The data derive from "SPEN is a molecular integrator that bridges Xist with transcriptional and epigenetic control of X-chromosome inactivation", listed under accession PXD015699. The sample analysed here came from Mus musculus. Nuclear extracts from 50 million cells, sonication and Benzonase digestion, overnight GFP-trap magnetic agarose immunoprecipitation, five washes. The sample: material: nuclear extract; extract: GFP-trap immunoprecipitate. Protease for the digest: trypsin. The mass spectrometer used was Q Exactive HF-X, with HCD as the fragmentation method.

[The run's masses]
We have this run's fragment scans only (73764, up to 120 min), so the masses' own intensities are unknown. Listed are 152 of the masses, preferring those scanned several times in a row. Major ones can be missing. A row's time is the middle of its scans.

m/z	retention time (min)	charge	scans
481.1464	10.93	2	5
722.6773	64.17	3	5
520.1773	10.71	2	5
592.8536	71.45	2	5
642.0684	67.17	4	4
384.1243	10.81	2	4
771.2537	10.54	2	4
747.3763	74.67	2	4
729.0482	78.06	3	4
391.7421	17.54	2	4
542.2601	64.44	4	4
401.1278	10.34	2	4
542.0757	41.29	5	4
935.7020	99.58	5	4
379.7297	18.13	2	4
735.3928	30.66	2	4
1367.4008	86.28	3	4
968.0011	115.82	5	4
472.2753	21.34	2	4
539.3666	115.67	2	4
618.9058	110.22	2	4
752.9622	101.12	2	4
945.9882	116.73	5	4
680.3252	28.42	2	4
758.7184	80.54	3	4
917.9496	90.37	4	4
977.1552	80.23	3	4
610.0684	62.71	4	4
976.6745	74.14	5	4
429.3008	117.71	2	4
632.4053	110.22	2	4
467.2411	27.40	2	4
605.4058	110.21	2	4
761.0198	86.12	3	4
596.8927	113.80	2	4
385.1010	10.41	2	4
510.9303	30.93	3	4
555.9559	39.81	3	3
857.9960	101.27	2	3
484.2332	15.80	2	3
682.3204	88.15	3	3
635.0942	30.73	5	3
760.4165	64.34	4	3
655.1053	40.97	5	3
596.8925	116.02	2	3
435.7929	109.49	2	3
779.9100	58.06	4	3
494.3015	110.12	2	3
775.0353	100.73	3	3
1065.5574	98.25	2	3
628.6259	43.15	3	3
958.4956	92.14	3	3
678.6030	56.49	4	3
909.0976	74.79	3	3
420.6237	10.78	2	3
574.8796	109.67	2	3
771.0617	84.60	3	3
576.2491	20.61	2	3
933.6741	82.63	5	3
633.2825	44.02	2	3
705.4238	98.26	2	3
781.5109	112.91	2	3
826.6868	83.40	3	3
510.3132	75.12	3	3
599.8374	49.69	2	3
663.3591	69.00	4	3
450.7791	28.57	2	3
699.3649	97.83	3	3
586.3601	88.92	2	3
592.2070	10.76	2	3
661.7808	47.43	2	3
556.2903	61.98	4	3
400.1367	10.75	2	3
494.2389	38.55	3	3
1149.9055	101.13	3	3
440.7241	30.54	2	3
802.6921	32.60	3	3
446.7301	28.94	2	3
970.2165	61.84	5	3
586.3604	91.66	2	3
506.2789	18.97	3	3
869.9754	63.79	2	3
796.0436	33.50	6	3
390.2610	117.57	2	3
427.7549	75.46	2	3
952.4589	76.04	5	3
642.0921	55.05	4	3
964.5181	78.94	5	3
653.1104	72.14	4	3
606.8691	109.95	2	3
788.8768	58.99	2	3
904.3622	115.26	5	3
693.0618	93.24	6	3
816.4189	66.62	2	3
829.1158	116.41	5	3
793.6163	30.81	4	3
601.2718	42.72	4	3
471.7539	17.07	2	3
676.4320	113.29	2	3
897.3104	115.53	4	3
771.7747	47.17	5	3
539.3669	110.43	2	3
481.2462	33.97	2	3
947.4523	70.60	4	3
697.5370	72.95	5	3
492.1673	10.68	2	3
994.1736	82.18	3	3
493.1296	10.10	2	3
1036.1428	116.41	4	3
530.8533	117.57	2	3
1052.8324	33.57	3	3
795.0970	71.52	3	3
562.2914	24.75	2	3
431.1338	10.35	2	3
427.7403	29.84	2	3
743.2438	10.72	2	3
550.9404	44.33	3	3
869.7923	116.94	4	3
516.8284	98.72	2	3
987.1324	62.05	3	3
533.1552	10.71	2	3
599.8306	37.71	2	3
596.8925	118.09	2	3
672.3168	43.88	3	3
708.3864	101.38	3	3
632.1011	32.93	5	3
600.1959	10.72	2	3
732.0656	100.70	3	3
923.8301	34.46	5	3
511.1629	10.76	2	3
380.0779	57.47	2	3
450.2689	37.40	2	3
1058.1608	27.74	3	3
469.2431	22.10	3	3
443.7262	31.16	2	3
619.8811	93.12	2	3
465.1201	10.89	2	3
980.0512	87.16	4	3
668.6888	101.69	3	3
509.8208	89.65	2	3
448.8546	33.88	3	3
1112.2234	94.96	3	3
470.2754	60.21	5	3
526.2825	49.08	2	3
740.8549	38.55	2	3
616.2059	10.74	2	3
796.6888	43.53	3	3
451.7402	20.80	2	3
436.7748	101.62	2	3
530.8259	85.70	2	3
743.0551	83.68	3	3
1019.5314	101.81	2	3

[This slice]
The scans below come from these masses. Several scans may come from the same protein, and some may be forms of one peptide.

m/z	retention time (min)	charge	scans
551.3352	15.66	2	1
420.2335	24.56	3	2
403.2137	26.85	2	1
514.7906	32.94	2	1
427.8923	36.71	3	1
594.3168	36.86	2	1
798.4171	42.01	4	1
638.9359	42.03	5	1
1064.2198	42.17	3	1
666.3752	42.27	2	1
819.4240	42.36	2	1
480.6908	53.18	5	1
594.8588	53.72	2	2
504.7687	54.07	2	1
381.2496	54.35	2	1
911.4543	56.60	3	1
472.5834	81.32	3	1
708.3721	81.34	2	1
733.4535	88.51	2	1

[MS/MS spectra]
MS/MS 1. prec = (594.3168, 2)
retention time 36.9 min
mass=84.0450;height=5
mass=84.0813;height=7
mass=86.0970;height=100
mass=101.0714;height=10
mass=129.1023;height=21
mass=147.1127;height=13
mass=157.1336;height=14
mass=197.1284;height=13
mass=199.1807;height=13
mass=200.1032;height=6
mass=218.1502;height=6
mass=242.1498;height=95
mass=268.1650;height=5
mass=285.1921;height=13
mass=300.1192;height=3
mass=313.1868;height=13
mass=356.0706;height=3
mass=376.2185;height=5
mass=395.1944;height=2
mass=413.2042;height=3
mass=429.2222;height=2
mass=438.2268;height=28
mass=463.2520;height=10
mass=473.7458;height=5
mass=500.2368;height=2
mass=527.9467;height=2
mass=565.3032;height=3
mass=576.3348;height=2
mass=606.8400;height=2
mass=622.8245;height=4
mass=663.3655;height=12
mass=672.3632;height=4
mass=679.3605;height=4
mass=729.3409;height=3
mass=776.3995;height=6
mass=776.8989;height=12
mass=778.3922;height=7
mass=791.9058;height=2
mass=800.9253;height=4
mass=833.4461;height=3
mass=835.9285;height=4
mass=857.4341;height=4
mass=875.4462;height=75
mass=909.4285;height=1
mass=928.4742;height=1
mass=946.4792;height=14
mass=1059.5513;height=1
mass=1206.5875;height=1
Peak assignments:
immonium Q-NH3	84.0450
immonium K-NH3	84.0813
immonium L/I	86.0970
a2	101.0714
y1-H2O	129.1023
y1	147.1127
b3	242.1498
a4	285.1921
internal-PDS	300.1192
b4	313.1868
y3	376.2185
internal-PDSL	413.2042
y8-H2O++	429.2222
y8++	438.2268
y4	463.2520
y9++	473.7458
internal-PDSLS	500.2368
y5	576.3348
y6	663.3655
y7	778.3922
y8-H2O	857.4341
y8	875.4462
y9-H2O	928.4742
y9	946.4792
First choice: GALAPDSLSTQK, 99%

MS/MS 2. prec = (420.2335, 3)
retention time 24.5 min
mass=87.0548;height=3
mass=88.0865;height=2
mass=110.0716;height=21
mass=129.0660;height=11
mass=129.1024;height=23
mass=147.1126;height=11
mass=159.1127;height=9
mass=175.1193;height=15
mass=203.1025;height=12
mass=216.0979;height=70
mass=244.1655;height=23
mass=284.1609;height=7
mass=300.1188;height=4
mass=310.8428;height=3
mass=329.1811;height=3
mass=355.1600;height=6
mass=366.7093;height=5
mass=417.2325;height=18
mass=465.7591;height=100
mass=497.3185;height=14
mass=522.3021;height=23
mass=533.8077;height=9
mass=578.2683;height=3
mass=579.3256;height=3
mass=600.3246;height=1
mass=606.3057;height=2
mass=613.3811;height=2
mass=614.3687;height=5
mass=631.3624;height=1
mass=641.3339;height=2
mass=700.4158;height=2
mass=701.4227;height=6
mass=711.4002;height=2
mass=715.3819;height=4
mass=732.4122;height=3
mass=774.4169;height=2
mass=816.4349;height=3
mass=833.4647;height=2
Peak assignments:
immonium N	87.0548
y1	175.1193
internal-TT	203.1025
b2	216.0979
y9+++	310.8428
b3	329.1811
y7++	366.7093
y8++	417.2325
y9++	465.7591
y10++	522.3021
y11++	579.3256
y6	631.3624
y7-NH3	715.3819
y7	732.4122
y8-NH3	816.4349
y8	833.4647
First choice: TNLPTTSAAR(me)GR, 80%; else something unlisted, 20%

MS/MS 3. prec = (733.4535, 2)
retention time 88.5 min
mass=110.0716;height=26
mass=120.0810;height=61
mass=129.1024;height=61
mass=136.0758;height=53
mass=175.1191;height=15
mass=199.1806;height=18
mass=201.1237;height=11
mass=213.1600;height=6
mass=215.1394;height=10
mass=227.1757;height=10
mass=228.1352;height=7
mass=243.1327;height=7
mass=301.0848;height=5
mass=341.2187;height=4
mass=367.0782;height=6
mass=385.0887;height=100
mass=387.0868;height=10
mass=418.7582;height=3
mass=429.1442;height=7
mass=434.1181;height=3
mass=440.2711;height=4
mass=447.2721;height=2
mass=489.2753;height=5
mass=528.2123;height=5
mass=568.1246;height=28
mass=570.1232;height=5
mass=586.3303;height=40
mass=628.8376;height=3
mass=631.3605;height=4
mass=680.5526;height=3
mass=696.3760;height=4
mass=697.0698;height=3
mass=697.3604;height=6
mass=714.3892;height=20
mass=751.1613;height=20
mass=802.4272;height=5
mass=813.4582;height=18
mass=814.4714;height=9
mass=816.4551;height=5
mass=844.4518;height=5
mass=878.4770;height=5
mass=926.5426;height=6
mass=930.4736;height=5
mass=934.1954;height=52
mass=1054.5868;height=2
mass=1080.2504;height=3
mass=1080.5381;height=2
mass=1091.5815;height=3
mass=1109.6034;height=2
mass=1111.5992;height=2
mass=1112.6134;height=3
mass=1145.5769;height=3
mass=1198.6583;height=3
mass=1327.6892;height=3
Peak assignments: none
First choice: none found

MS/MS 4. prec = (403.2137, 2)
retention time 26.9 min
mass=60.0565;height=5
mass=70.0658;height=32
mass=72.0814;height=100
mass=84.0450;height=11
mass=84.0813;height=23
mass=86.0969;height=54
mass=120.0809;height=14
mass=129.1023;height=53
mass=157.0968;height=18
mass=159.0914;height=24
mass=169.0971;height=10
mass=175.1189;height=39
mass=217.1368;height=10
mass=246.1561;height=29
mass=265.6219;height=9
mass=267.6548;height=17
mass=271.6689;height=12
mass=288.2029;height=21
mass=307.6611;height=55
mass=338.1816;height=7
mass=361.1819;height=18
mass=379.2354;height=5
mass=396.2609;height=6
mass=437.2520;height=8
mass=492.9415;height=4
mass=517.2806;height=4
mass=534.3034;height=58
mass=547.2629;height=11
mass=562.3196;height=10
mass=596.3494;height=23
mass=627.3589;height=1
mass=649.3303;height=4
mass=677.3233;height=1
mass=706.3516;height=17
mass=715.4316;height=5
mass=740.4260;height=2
Peak assignments:
immonium P	70.0658
immonium V	72.0814
a2	129.1023
b2	157.0968
y1	175.1189
y4++	267.6548
y2	338.1816
y3	437.2520
y4-NH3	517.2806
y4	534.3034
y5	649.3303
y6	706.3516
First choice: VGDPVYR, 99%

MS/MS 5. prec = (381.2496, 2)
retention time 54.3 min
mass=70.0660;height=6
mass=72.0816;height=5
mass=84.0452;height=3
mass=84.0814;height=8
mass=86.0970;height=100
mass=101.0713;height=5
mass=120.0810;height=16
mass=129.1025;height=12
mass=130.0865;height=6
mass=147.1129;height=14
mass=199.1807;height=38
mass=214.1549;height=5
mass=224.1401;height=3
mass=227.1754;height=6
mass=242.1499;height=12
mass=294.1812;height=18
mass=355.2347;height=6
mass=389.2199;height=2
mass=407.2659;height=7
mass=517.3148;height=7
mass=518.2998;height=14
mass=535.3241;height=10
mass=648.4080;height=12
Peak assignments:
immonium K-NH3	84.0814
immonium L/I	86.0970
immonium F	120.0810
y1-H2O	129.1025
y1-NH3	130.0865
y1	147.1129
internal-LL-CO	199.1807
a3	214.1549
b3-H2O	224.1401
internal-LL	227.1754
b3	242.1499
y2	294.1812
b4	355.2347
y3	407.2659
First choice: ALGLLFK, 95%

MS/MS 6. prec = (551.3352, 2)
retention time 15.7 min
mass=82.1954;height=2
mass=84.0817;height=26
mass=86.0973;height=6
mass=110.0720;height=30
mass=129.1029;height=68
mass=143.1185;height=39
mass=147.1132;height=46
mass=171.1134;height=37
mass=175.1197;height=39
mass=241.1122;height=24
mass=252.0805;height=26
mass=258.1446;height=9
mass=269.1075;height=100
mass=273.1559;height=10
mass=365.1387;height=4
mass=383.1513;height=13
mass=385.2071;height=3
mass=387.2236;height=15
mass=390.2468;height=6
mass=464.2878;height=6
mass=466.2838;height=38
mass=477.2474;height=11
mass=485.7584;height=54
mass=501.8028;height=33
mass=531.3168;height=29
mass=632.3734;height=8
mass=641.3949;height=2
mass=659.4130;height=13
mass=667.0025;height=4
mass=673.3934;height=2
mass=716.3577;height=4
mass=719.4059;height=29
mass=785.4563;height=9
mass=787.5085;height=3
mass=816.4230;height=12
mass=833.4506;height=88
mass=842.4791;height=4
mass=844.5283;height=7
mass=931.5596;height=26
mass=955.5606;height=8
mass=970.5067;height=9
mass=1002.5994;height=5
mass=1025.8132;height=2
Peak assignments:
immonium K-NH3	84.0817
immonium L/I	86.0973
y1-H2O	129.1029
a2	143.1185
y1	147.1132
b2	171.1134
b3	258.1446
internal-SGK	273.1559
internal-PSSI	385.2071
y9++	466.2838
y10++	501.8028
y5	531.3168
y6-H2O	641.3949
y6	659.4130
y7	787.5085
b9	842.4791
y8	844.5283
y9	931.5596
b10	955.5606
y10	1002.5994
First choice: VASGKKPSSIK, 99%

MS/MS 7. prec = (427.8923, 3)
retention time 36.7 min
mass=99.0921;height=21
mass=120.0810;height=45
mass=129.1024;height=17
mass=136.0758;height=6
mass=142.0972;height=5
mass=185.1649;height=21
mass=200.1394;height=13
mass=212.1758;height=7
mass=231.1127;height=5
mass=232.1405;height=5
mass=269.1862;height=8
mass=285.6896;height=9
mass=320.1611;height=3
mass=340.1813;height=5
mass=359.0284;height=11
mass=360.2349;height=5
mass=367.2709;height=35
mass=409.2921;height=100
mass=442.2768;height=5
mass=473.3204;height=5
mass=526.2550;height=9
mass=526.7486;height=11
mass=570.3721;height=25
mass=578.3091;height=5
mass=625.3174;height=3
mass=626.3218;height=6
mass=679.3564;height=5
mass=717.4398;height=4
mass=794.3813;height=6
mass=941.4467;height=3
Peak assignments:
immonium F	120.0810
a2	185.1649
y2	232.1405
y6++	340.1813
y3	360.2349
y9-H2O++	526.2550
y9-NH3++	526.7486
y5	578.3091
y6	679.3564
y7	794.3813
y8	941.4467
First choice: LVQFDTSMKGR, 99%

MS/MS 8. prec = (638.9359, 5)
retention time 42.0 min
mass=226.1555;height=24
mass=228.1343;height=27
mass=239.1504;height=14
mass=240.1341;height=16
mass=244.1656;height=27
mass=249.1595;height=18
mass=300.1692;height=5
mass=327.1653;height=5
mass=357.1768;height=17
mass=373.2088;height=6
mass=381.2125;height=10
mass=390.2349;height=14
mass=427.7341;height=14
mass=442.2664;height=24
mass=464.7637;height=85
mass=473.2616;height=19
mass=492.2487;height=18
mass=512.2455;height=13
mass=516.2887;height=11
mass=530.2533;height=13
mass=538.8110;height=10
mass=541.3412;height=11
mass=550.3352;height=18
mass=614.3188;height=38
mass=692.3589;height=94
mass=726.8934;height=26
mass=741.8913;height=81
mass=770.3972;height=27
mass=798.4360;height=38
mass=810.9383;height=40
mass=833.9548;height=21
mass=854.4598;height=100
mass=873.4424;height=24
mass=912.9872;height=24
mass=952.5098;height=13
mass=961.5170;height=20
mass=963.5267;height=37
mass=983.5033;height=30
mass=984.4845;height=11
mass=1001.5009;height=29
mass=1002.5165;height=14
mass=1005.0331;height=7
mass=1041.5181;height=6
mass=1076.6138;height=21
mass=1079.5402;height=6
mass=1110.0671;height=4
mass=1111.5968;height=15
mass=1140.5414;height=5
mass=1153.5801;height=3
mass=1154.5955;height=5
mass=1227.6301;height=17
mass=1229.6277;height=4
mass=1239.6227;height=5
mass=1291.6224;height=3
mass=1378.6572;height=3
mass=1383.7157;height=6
Peak assignments:
b2	228.1343
internal-GNK	300.1692
b3	357.1768
y4-NH3	373.2088
y4	390.2349
y9++	464.7637
internal-PDGNK	512.2455
y12++	614.3188
y14++	726.8934
y16++	810.9383
y17++	854.4598
y22++	1110.0671
y23++	1153.5801
y12	1227.6301
First choice: INEWLTKSPDGNKSPAPKPSDLRPGDVSGK, 90%

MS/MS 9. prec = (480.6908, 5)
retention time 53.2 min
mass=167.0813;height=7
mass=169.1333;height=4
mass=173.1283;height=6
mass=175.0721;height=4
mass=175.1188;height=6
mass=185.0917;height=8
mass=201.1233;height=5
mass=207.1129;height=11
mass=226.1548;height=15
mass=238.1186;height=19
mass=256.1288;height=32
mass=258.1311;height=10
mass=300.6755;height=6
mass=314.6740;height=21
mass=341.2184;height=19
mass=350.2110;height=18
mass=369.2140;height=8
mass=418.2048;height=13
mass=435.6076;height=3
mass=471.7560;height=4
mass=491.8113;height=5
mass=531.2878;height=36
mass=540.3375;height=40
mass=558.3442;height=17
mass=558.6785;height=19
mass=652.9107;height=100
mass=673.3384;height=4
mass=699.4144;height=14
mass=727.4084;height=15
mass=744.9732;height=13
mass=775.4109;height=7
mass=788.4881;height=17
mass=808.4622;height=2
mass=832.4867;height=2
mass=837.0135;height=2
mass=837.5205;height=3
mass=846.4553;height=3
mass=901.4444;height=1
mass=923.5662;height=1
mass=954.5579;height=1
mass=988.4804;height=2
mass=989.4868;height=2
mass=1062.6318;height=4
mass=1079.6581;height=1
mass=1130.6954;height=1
Peak assignments:
internal-PS-H2O	167.0813
b2	175.0721
y1	175.1188
internal-PS	185.0917
internal-PK	226.1548
internal-PSA-H2O	238.1186
internal-PSA	256.1288
b6++	314.6740
internal-PSAI	369.2140
b4	418.2048
y12+++	435.6076
y9++	491.8113
b5	531.2878
y10++	540.3375
y16+++	558.3442
y16+++ 13C	558.6785
y12++	652.9107
a7	699.4144
b7	727.4084
y14++	744.9732
y15++	788.4881
y16++	837.0135
y16++ 13C	837.5205
y10-NH3	1062.6318
y10	1079.6581
First choice: SSSRLPVPSAIPKPATRVPLIGR, 99%

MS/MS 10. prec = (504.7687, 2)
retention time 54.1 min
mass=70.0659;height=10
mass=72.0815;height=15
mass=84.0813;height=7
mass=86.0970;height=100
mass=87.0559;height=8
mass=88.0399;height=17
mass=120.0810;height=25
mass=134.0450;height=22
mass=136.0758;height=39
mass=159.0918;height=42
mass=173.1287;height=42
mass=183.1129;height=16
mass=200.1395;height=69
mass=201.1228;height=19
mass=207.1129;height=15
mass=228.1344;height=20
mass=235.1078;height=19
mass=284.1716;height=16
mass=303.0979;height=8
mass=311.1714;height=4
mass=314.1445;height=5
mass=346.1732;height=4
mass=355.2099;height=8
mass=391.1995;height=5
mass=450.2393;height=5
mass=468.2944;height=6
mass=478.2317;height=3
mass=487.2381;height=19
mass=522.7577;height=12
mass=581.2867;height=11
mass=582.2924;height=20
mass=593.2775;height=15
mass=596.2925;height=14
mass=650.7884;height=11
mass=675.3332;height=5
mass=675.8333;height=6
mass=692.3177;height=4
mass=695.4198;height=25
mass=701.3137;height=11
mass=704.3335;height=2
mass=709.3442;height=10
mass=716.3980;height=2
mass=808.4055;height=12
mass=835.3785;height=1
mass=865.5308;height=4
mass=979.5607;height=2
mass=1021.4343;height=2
Peak assignments:
immonium V	72.0815
immonium L/I	86.0970
immonium F	120.0810
a2	173.1287
b2-H2O	183.1129
b2	201.1228
y3	450.2393
y4	581.2867
y5-NH3	692.3177
y5	709.3442
y6	808.4055
First choice: SIVQMFQR, 98%
Apparently also in the isolation window: NLYAANGIGAVLAHK, 3+, precursor 504.62. Ions: b2 228.1344, y2 284.1716, y3 355.2099, b3 391.1995, y4 468.2944, y7 695.4198, b7 704.3335, y10 979.5607

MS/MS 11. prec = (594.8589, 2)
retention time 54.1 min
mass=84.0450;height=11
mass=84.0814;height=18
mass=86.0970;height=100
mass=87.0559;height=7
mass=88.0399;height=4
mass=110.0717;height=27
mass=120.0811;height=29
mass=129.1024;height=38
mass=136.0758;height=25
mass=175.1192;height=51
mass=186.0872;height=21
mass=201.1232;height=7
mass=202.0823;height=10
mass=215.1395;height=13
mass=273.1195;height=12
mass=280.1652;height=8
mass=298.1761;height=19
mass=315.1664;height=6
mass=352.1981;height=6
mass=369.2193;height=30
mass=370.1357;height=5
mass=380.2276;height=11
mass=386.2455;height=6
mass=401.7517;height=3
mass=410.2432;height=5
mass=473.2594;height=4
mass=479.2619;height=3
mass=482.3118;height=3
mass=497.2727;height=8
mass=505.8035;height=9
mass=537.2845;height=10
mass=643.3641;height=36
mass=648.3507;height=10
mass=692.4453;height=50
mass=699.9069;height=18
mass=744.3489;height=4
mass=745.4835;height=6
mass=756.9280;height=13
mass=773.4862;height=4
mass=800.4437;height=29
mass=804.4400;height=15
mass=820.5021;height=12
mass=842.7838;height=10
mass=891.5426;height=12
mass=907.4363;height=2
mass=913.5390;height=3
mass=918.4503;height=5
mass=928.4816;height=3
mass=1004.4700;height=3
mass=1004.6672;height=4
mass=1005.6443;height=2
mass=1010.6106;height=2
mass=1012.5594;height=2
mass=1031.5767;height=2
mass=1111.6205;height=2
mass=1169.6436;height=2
Peak assignments:
immonium Q-NH3	84.0450
immonium L/I	86.0970
y1	175.1192
b3-H2O	280.1652
b3	298.1761
y3-NH3	352.1981
b4	369.2193
internal-PLAQ	410.2432
b5-H2O	479.2619
y4	482.3118
b5	497.2727
y6	692.4453
b8	820.5021
y8	891.5426
First choice: SPLAQPILPPR, 98%

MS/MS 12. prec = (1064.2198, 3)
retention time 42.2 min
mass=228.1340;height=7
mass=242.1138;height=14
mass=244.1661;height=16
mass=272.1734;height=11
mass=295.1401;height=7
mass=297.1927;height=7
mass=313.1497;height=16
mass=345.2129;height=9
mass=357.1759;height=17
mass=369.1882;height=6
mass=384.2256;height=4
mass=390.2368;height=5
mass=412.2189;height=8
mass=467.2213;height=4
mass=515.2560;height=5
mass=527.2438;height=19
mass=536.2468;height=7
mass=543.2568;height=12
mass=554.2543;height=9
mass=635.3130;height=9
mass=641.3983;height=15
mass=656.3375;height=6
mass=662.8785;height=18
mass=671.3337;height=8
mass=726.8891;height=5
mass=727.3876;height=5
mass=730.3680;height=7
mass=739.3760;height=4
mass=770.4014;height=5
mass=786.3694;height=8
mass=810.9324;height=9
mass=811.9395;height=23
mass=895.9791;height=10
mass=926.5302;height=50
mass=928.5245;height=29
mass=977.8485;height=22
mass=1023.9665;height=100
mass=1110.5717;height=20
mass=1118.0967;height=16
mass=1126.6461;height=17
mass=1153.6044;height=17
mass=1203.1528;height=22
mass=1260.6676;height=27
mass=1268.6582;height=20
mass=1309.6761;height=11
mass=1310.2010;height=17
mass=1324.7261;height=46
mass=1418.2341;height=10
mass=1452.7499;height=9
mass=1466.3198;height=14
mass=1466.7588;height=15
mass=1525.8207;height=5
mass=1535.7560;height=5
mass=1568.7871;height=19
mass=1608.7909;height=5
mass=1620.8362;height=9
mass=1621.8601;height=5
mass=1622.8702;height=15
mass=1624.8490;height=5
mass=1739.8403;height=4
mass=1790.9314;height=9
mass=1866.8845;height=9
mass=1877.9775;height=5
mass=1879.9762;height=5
The same neutral mass as scan 8, in a different charge state and at about the same time. The peaks in common include scan 8's b2, b3, y4, y14++, y16++ and y23++.
Peak assignments:
b2	228.1340
b3	357.1759
y4	390.2368
b4	543.2568
b5	656.3375
y14++	726.8891
y14++ 13C	727.3876
b6-H2O	739.3760
y16++	810.9324
y9	928.5245
y23++	1153.6044
y26++	1324.7261
First choice: INEWLTKSPDGNKSPAPKPSDLRPGDVSGK, 90%

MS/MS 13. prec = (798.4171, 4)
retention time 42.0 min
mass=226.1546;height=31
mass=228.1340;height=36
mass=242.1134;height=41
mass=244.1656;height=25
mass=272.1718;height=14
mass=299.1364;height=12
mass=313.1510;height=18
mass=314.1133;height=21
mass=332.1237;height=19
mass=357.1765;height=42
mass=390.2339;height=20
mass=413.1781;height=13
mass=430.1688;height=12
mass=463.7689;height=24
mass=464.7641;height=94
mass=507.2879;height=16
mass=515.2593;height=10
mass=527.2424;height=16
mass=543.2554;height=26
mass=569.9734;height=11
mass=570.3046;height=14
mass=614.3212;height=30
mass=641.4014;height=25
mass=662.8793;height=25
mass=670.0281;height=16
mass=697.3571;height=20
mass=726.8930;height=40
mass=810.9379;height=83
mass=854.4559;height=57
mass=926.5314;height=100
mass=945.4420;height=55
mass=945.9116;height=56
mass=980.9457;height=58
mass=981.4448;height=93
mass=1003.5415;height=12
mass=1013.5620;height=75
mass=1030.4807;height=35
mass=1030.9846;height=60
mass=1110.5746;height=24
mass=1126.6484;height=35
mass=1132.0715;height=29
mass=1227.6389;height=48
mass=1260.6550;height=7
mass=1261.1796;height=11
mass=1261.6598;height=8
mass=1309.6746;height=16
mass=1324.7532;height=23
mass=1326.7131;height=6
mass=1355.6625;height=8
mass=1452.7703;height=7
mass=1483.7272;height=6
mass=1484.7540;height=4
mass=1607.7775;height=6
Same neutral mass as scan 12, at another charge and at about the same time. The peaks in common include scan 12's b2, b3, b4, y4, y14++ and y16++.
Peak assignments:
b2	228.1340
b3	357.1765
y4	390.2339
internal-NEW	430.1688
y9++	464.7641
a4	515.2593
b4	543.2554
y17+++	569.9734
y17+++ 13C	570.3046
y12++	614.3212
y14++	726.8930
y16++	810.9379
y17++	854.4559
b21++	1132.0715
y12	1227.6389
b12	1355.6625
y14	1452.7703
First choice: INEWLTKSPDGNKSPAPKPSDLRPGDVSGK, 90%

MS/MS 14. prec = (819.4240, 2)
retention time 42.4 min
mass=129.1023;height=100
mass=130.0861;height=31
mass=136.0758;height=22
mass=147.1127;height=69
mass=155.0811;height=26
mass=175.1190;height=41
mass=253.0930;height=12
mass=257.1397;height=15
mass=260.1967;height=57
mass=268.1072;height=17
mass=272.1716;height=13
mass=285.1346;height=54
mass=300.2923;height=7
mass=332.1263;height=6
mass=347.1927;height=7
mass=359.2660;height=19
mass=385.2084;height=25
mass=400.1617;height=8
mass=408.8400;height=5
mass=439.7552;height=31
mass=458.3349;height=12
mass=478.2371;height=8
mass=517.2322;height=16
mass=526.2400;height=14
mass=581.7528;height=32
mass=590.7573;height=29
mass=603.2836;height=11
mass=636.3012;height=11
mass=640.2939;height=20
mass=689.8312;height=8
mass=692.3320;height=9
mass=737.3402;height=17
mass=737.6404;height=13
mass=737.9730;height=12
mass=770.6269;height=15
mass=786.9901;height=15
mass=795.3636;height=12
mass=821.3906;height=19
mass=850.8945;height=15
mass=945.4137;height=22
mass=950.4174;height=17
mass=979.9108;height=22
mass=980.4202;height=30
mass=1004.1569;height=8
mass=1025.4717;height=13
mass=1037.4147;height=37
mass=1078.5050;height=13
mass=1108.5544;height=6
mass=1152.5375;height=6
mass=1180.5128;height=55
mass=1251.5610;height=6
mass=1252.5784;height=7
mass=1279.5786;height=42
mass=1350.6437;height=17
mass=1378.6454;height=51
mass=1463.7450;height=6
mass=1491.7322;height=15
Peak assignments:
y1-H2O	129.1023
y1-NH3	130.0861
immonium Y	136.0758
y1	147.1127
y2	260.1967
y3	359.2660
y4	458.3349
b9-H2O++	517.2322
b9++	526.2400
b10-H2O++	581.7528
b10++	590.7573
b11++	640.2939
b12++	689.8312
b6	692.3320
b7	821.3906
b8	950.4174
b10	1180.5128
b11	1279.5786
b12	1378.6454
a13	1463.7450
b13	1491.7322
First choice: SGRYEVEETEVVIK, 99%

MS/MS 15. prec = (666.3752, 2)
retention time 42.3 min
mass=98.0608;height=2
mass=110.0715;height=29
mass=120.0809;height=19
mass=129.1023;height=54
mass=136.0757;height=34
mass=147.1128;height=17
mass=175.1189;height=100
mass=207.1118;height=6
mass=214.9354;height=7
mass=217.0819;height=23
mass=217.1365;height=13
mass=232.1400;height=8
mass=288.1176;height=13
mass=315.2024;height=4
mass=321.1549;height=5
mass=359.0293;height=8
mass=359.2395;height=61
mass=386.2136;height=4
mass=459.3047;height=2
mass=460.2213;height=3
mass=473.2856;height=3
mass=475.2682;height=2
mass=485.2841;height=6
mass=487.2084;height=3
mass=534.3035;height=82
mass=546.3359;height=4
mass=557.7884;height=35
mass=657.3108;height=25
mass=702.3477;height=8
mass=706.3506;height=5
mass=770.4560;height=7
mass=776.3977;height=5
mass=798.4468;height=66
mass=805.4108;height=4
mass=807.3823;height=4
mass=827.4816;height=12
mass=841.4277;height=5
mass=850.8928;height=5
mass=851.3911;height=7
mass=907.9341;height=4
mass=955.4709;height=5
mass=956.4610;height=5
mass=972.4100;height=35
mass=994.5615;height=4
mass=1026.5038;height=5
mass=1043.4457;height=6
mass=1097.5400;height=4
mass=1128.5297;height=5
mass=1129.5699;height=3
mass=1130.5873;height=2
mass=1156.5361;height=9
Compared with scan 4, the neutral mass is about 526.32 Da heavier. Shared peaks include scan 4's y1, y4 and y6.
Peak assignments:
immonium Y	136.0757
y1	175.1189
y2-NH3	321.1549
y4	534.3035
y6	706.3506
a8	770.4560
b8	798.4468
b10	994.5615
First choice: LGSLRVGDPVYR, 90%

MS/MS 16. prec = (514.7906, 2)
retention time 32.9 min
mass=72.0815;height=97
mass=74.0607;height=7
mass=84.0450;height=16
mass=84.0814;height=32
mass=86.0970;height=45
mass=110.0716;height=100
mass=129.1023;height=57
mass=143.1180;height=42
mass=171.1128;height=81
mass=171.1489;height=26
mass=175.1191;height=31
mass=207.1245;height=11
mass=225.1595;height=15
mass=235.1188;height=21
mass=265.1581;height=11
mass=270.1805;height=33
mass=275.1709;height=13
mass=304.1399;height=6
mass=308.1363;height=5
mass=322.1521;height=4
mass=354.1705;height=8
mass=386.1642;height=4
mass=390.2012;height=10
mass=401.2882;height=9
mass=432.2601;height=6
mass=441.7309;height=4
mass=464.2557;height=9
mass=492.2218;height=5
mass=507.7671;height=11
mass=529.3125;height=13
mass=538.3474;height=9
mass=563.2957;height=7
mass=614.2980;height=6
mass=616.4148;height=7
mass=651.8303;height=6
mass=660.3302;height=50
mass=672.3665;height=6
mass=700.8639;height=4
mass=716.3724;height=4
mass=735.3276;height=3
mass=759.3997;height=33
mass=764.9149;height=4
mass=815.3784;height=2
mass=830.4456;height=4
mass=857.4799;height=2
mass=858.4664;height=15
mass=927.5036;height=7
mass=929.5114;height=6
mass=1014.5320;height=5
Peak assignments:
immonium V	72.0815
immonium K-NH3	84.0814
y1-H2O	129.1023
a2	143.1180
b2	171.1128
b3	270.1805
y3	275.1709
y7-NH3++	322.1521
internal-GNVD	386.1642
y4	390.2012
y7	660.3302
y8	759.3997
y9	858.4664
y10	929.5114
First choice: VAVVGNVDAGK, 99%
Apparently also in the isolation window: SPHSTVPEHHPHPISPYEHLLR, 5+, precursor 514.26. Ions: y1 175.1191, y3 401.2882, y4 538.3474, y6 830.4456, y7 927.5036, y8 1014.5320

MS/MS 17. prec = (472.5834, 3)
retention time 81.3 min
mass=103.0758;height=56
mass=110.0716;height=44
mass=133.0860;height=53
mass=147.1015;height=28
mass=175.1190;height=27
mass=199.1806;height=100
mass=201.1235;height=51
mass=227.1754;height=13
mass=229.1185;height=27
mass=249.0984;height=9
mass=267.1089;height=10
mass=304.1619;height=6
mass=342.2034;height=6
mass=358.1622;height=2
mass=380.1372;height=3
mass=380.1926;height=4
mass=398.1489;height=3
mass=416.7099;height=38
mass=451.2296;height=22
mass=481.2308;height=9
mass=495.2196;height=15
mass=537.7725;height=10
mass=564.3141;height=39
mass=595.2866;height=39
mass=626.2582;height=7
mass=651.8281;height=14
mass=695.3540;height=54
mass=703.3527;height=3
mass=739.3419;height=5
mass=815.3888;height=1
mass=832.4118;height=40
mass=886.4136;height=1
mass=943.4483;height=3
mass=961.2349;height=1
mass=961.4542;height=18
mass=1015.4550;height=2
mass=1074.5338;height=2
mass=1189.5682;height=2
Peak assignments:
immonium H	110.0716
y1	175.1190
a2	199.1806
internal-ID-CO	201.1235
b2	227.1754
internal-ID	229.1185
internal-EH-H2O	249.0984
internal-EH	267.1089
y2	304.1619
b3	342.2034
internal-DLE	358.1622
internal-EHM-H2O	380.1372
internal-LEH	380.1926
internal-EHM	398.1489
y6++	416.7099
y3	451.2296
y7++	481.2308
internal-DLEH	495.2196
y8++	537.7725
y4	564.3141
y9++	595.2866
y10++	651.8281
y5	695.3540
y6-NH3	815.3888
y6	832.4118
y7-H2O	943.4483
y7	961.4542
y8	1074.5338
y9	1189.5682
First choice: LIDLEHMLFER, 99%

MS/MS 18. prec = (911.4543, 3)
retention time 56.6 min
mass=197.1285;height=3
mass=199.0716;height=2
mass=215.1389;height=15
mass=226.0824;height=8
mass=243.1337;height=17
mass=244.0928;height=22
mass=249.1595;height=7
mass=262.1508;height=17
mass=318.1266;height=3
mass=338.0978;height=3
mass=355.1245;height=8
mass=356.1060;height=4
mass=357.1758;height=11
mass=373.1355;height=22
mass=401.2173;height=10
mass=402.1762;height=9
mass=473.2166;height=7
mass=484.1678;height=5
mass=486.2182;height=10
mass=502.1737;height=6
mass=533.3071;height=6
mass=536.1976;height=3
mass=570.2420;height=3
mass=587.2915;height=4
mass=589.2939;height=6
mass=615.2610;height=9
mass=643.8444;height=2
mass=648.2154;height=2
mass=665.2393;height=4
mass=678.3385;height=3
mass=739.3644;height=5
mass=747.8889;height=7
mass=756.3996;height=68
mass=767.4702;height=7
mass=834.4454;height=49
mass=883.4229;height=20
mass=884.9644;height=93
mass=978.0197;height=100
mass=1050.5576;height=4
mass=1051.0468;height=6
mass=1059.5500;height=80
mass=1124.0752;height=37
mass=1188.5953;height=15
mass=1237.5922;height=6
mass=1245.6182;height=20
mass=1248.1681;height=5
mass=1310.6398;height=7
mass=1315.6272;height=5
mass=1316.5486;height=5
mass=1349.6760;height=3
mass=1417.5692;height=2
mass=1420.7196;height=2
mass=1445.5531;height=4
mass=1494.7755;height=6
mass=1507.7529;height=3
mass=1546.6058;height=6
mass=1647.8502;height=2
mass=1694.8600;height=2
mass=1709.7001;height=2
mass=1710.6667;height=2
Peak assignments:
internal-VP	197.1285
a2	215.1389
internal-EN-H2O	226.0824
b2	243.1337
internal-EN	244.0928
y2	262.1508
internal-TES	318.1266
internal-ENE-H2O	355.1245
b3	357.1758
internal-ENE	373.1355
b4	486.2182
internal-NEEY	536.1976
y5	589.2939
b5	615.2610
y12++	643.8444
y14-NH3++	747.8889
y14++	756.3996
y16++	834.4454
y17++	884.9644
y19++	978.0197
y20++	1059.5500
y21++	1124.0752
y22++	1188.5953
y23++	1245.6182
y14-NH3	1494.7755
First choice: IENEEYSVTGVPQLTGGNRVPTESR, 99%

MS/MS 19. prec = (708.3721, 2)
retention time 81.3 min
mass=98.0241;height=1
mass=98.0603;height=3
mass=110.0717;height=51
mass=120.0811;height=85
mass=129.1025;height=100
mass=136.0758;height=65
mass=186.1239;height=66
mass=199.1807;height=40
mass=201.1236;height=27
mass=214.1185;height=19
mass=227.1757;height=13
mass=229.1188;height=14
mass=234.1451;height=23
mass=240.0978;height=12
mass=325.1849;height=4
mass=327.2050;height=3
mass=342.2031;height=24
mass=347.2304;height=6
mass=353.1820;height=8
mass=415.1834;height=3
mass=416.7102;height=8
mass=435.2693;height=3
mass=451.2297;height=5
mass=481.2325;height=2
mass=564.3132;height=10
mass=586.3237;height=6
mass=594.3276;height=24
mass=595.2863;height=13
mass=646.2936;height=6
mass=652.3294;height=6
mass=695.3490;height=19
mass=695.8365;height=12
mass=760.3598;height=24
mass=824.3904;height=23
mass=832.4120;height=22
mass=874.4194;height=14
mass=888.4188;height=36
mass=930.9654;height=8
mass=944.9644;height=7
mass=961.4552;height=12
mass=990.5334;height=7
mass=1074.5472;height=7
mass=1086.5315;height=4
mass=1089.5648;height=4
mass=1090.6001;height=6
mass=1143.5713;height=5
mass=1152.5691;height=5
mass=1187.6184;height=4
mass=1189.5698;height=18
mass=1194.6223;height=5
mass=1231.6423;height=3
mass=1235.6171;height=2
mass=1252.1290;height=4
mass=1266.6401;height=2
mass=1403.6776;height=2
Same neutral mass as scan 17, in a different charge state and at about the same time. Recurring here: that scan's y5, y6, y6++, y7, y7++, y8, y9 and y9++.
Peak assignments:
immonium H	110.0717
immonium F	120.0811
a2	199.1807
b2	227.1757
b3	342.2031
y6++	416.7102
y3	451.2297
y7++	481.2325
y4	564.3132
y9++	595.2863
y5	695.3490
y6	832.4120
y7	961.4552
y8	1074.5472
y9	1189.5698
First choice: LIDLEHMLFER, 99%

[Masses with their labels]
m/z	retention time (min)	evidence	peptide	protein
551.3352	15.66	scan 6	VASGKKPSSIK	Psrc1
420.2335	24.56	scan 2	TNLPTTSAAR(me)GR (uncertain)	Psrc1, if the peptide is right
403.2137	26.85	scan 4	VGDPVYR	Mtarc2
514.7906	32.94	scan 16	VAVVGNVDAGK	Gtpbp1
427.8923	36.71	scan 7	LVQFDTSMKGR	Mtarc2
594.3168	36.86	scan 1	GALAPDSLSTQK	Psrc1
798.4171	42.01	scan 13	INEWLTKSPDGNKSPAPKPSDLRPGDVSGK	Cald1
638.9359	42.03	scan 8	INEWLTKSPDGNKSPAPKPSDLRPGDVSGK	Cald1
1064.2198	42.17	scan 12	INEWLTKSPDGNKSPAPKPSDLRPGDVSGK	Cald1
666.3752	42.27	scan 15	LGSLRVGDPVYR	Mtarc2
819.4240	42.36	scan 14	SGRYEVEETEVVIK	Cald1
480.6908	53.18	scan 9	SSSRLPVPSAIPKPATRVPLIGR	Psrc1
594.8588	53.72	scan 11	SPLAQPILPPR	Psrc1
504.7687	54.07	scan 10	SIVQMFQR	Rnf168
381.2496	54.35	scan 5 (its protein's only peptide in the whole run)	ALGLLFK	Fbxo47 (rests on one peptide)
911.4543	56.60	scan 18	IENEEYSVTGVPQLTGGNRVPTESR	Rnf168
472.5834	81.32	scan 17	LIDLEHMLFER	Rnf168
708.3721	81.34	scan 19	LIDLEHMLFER	Rnf168
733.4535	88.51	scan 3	unknown	-

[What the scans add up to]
- Scans 1, 6, 9 and 11: 4 peptides of Proline/serine-rich coiled-coil protein 1 (Psrc1, Q9D0P7). These scans cover residues 161-171, 189-199, 240-262 and 269-280 of its 329 residues. Scan 2 may belong here too.
- Scans 4, 7 and 15: 3 peptides of Mitochondrial amidoxime reducing component 2 (Mtarc2, Q922Q1). These scans cover residues 179-189 and 324-335 of its 338 residues.
- Scans 8, 12, 13 and 14: 2 peptides of Caldesmon 1 (Cald1, D3Z6I7). These scans cover residues 151-164 and 507-536 of its 554 residues.
- Scans 10, 17, 18 and 19: 3 peptides of E3 ubiquitin-protein ligase RNF168 (Rnf168, Q80XJ2). These scans cover residues 350-374, 428-438 and 558-565 of its 565 residues.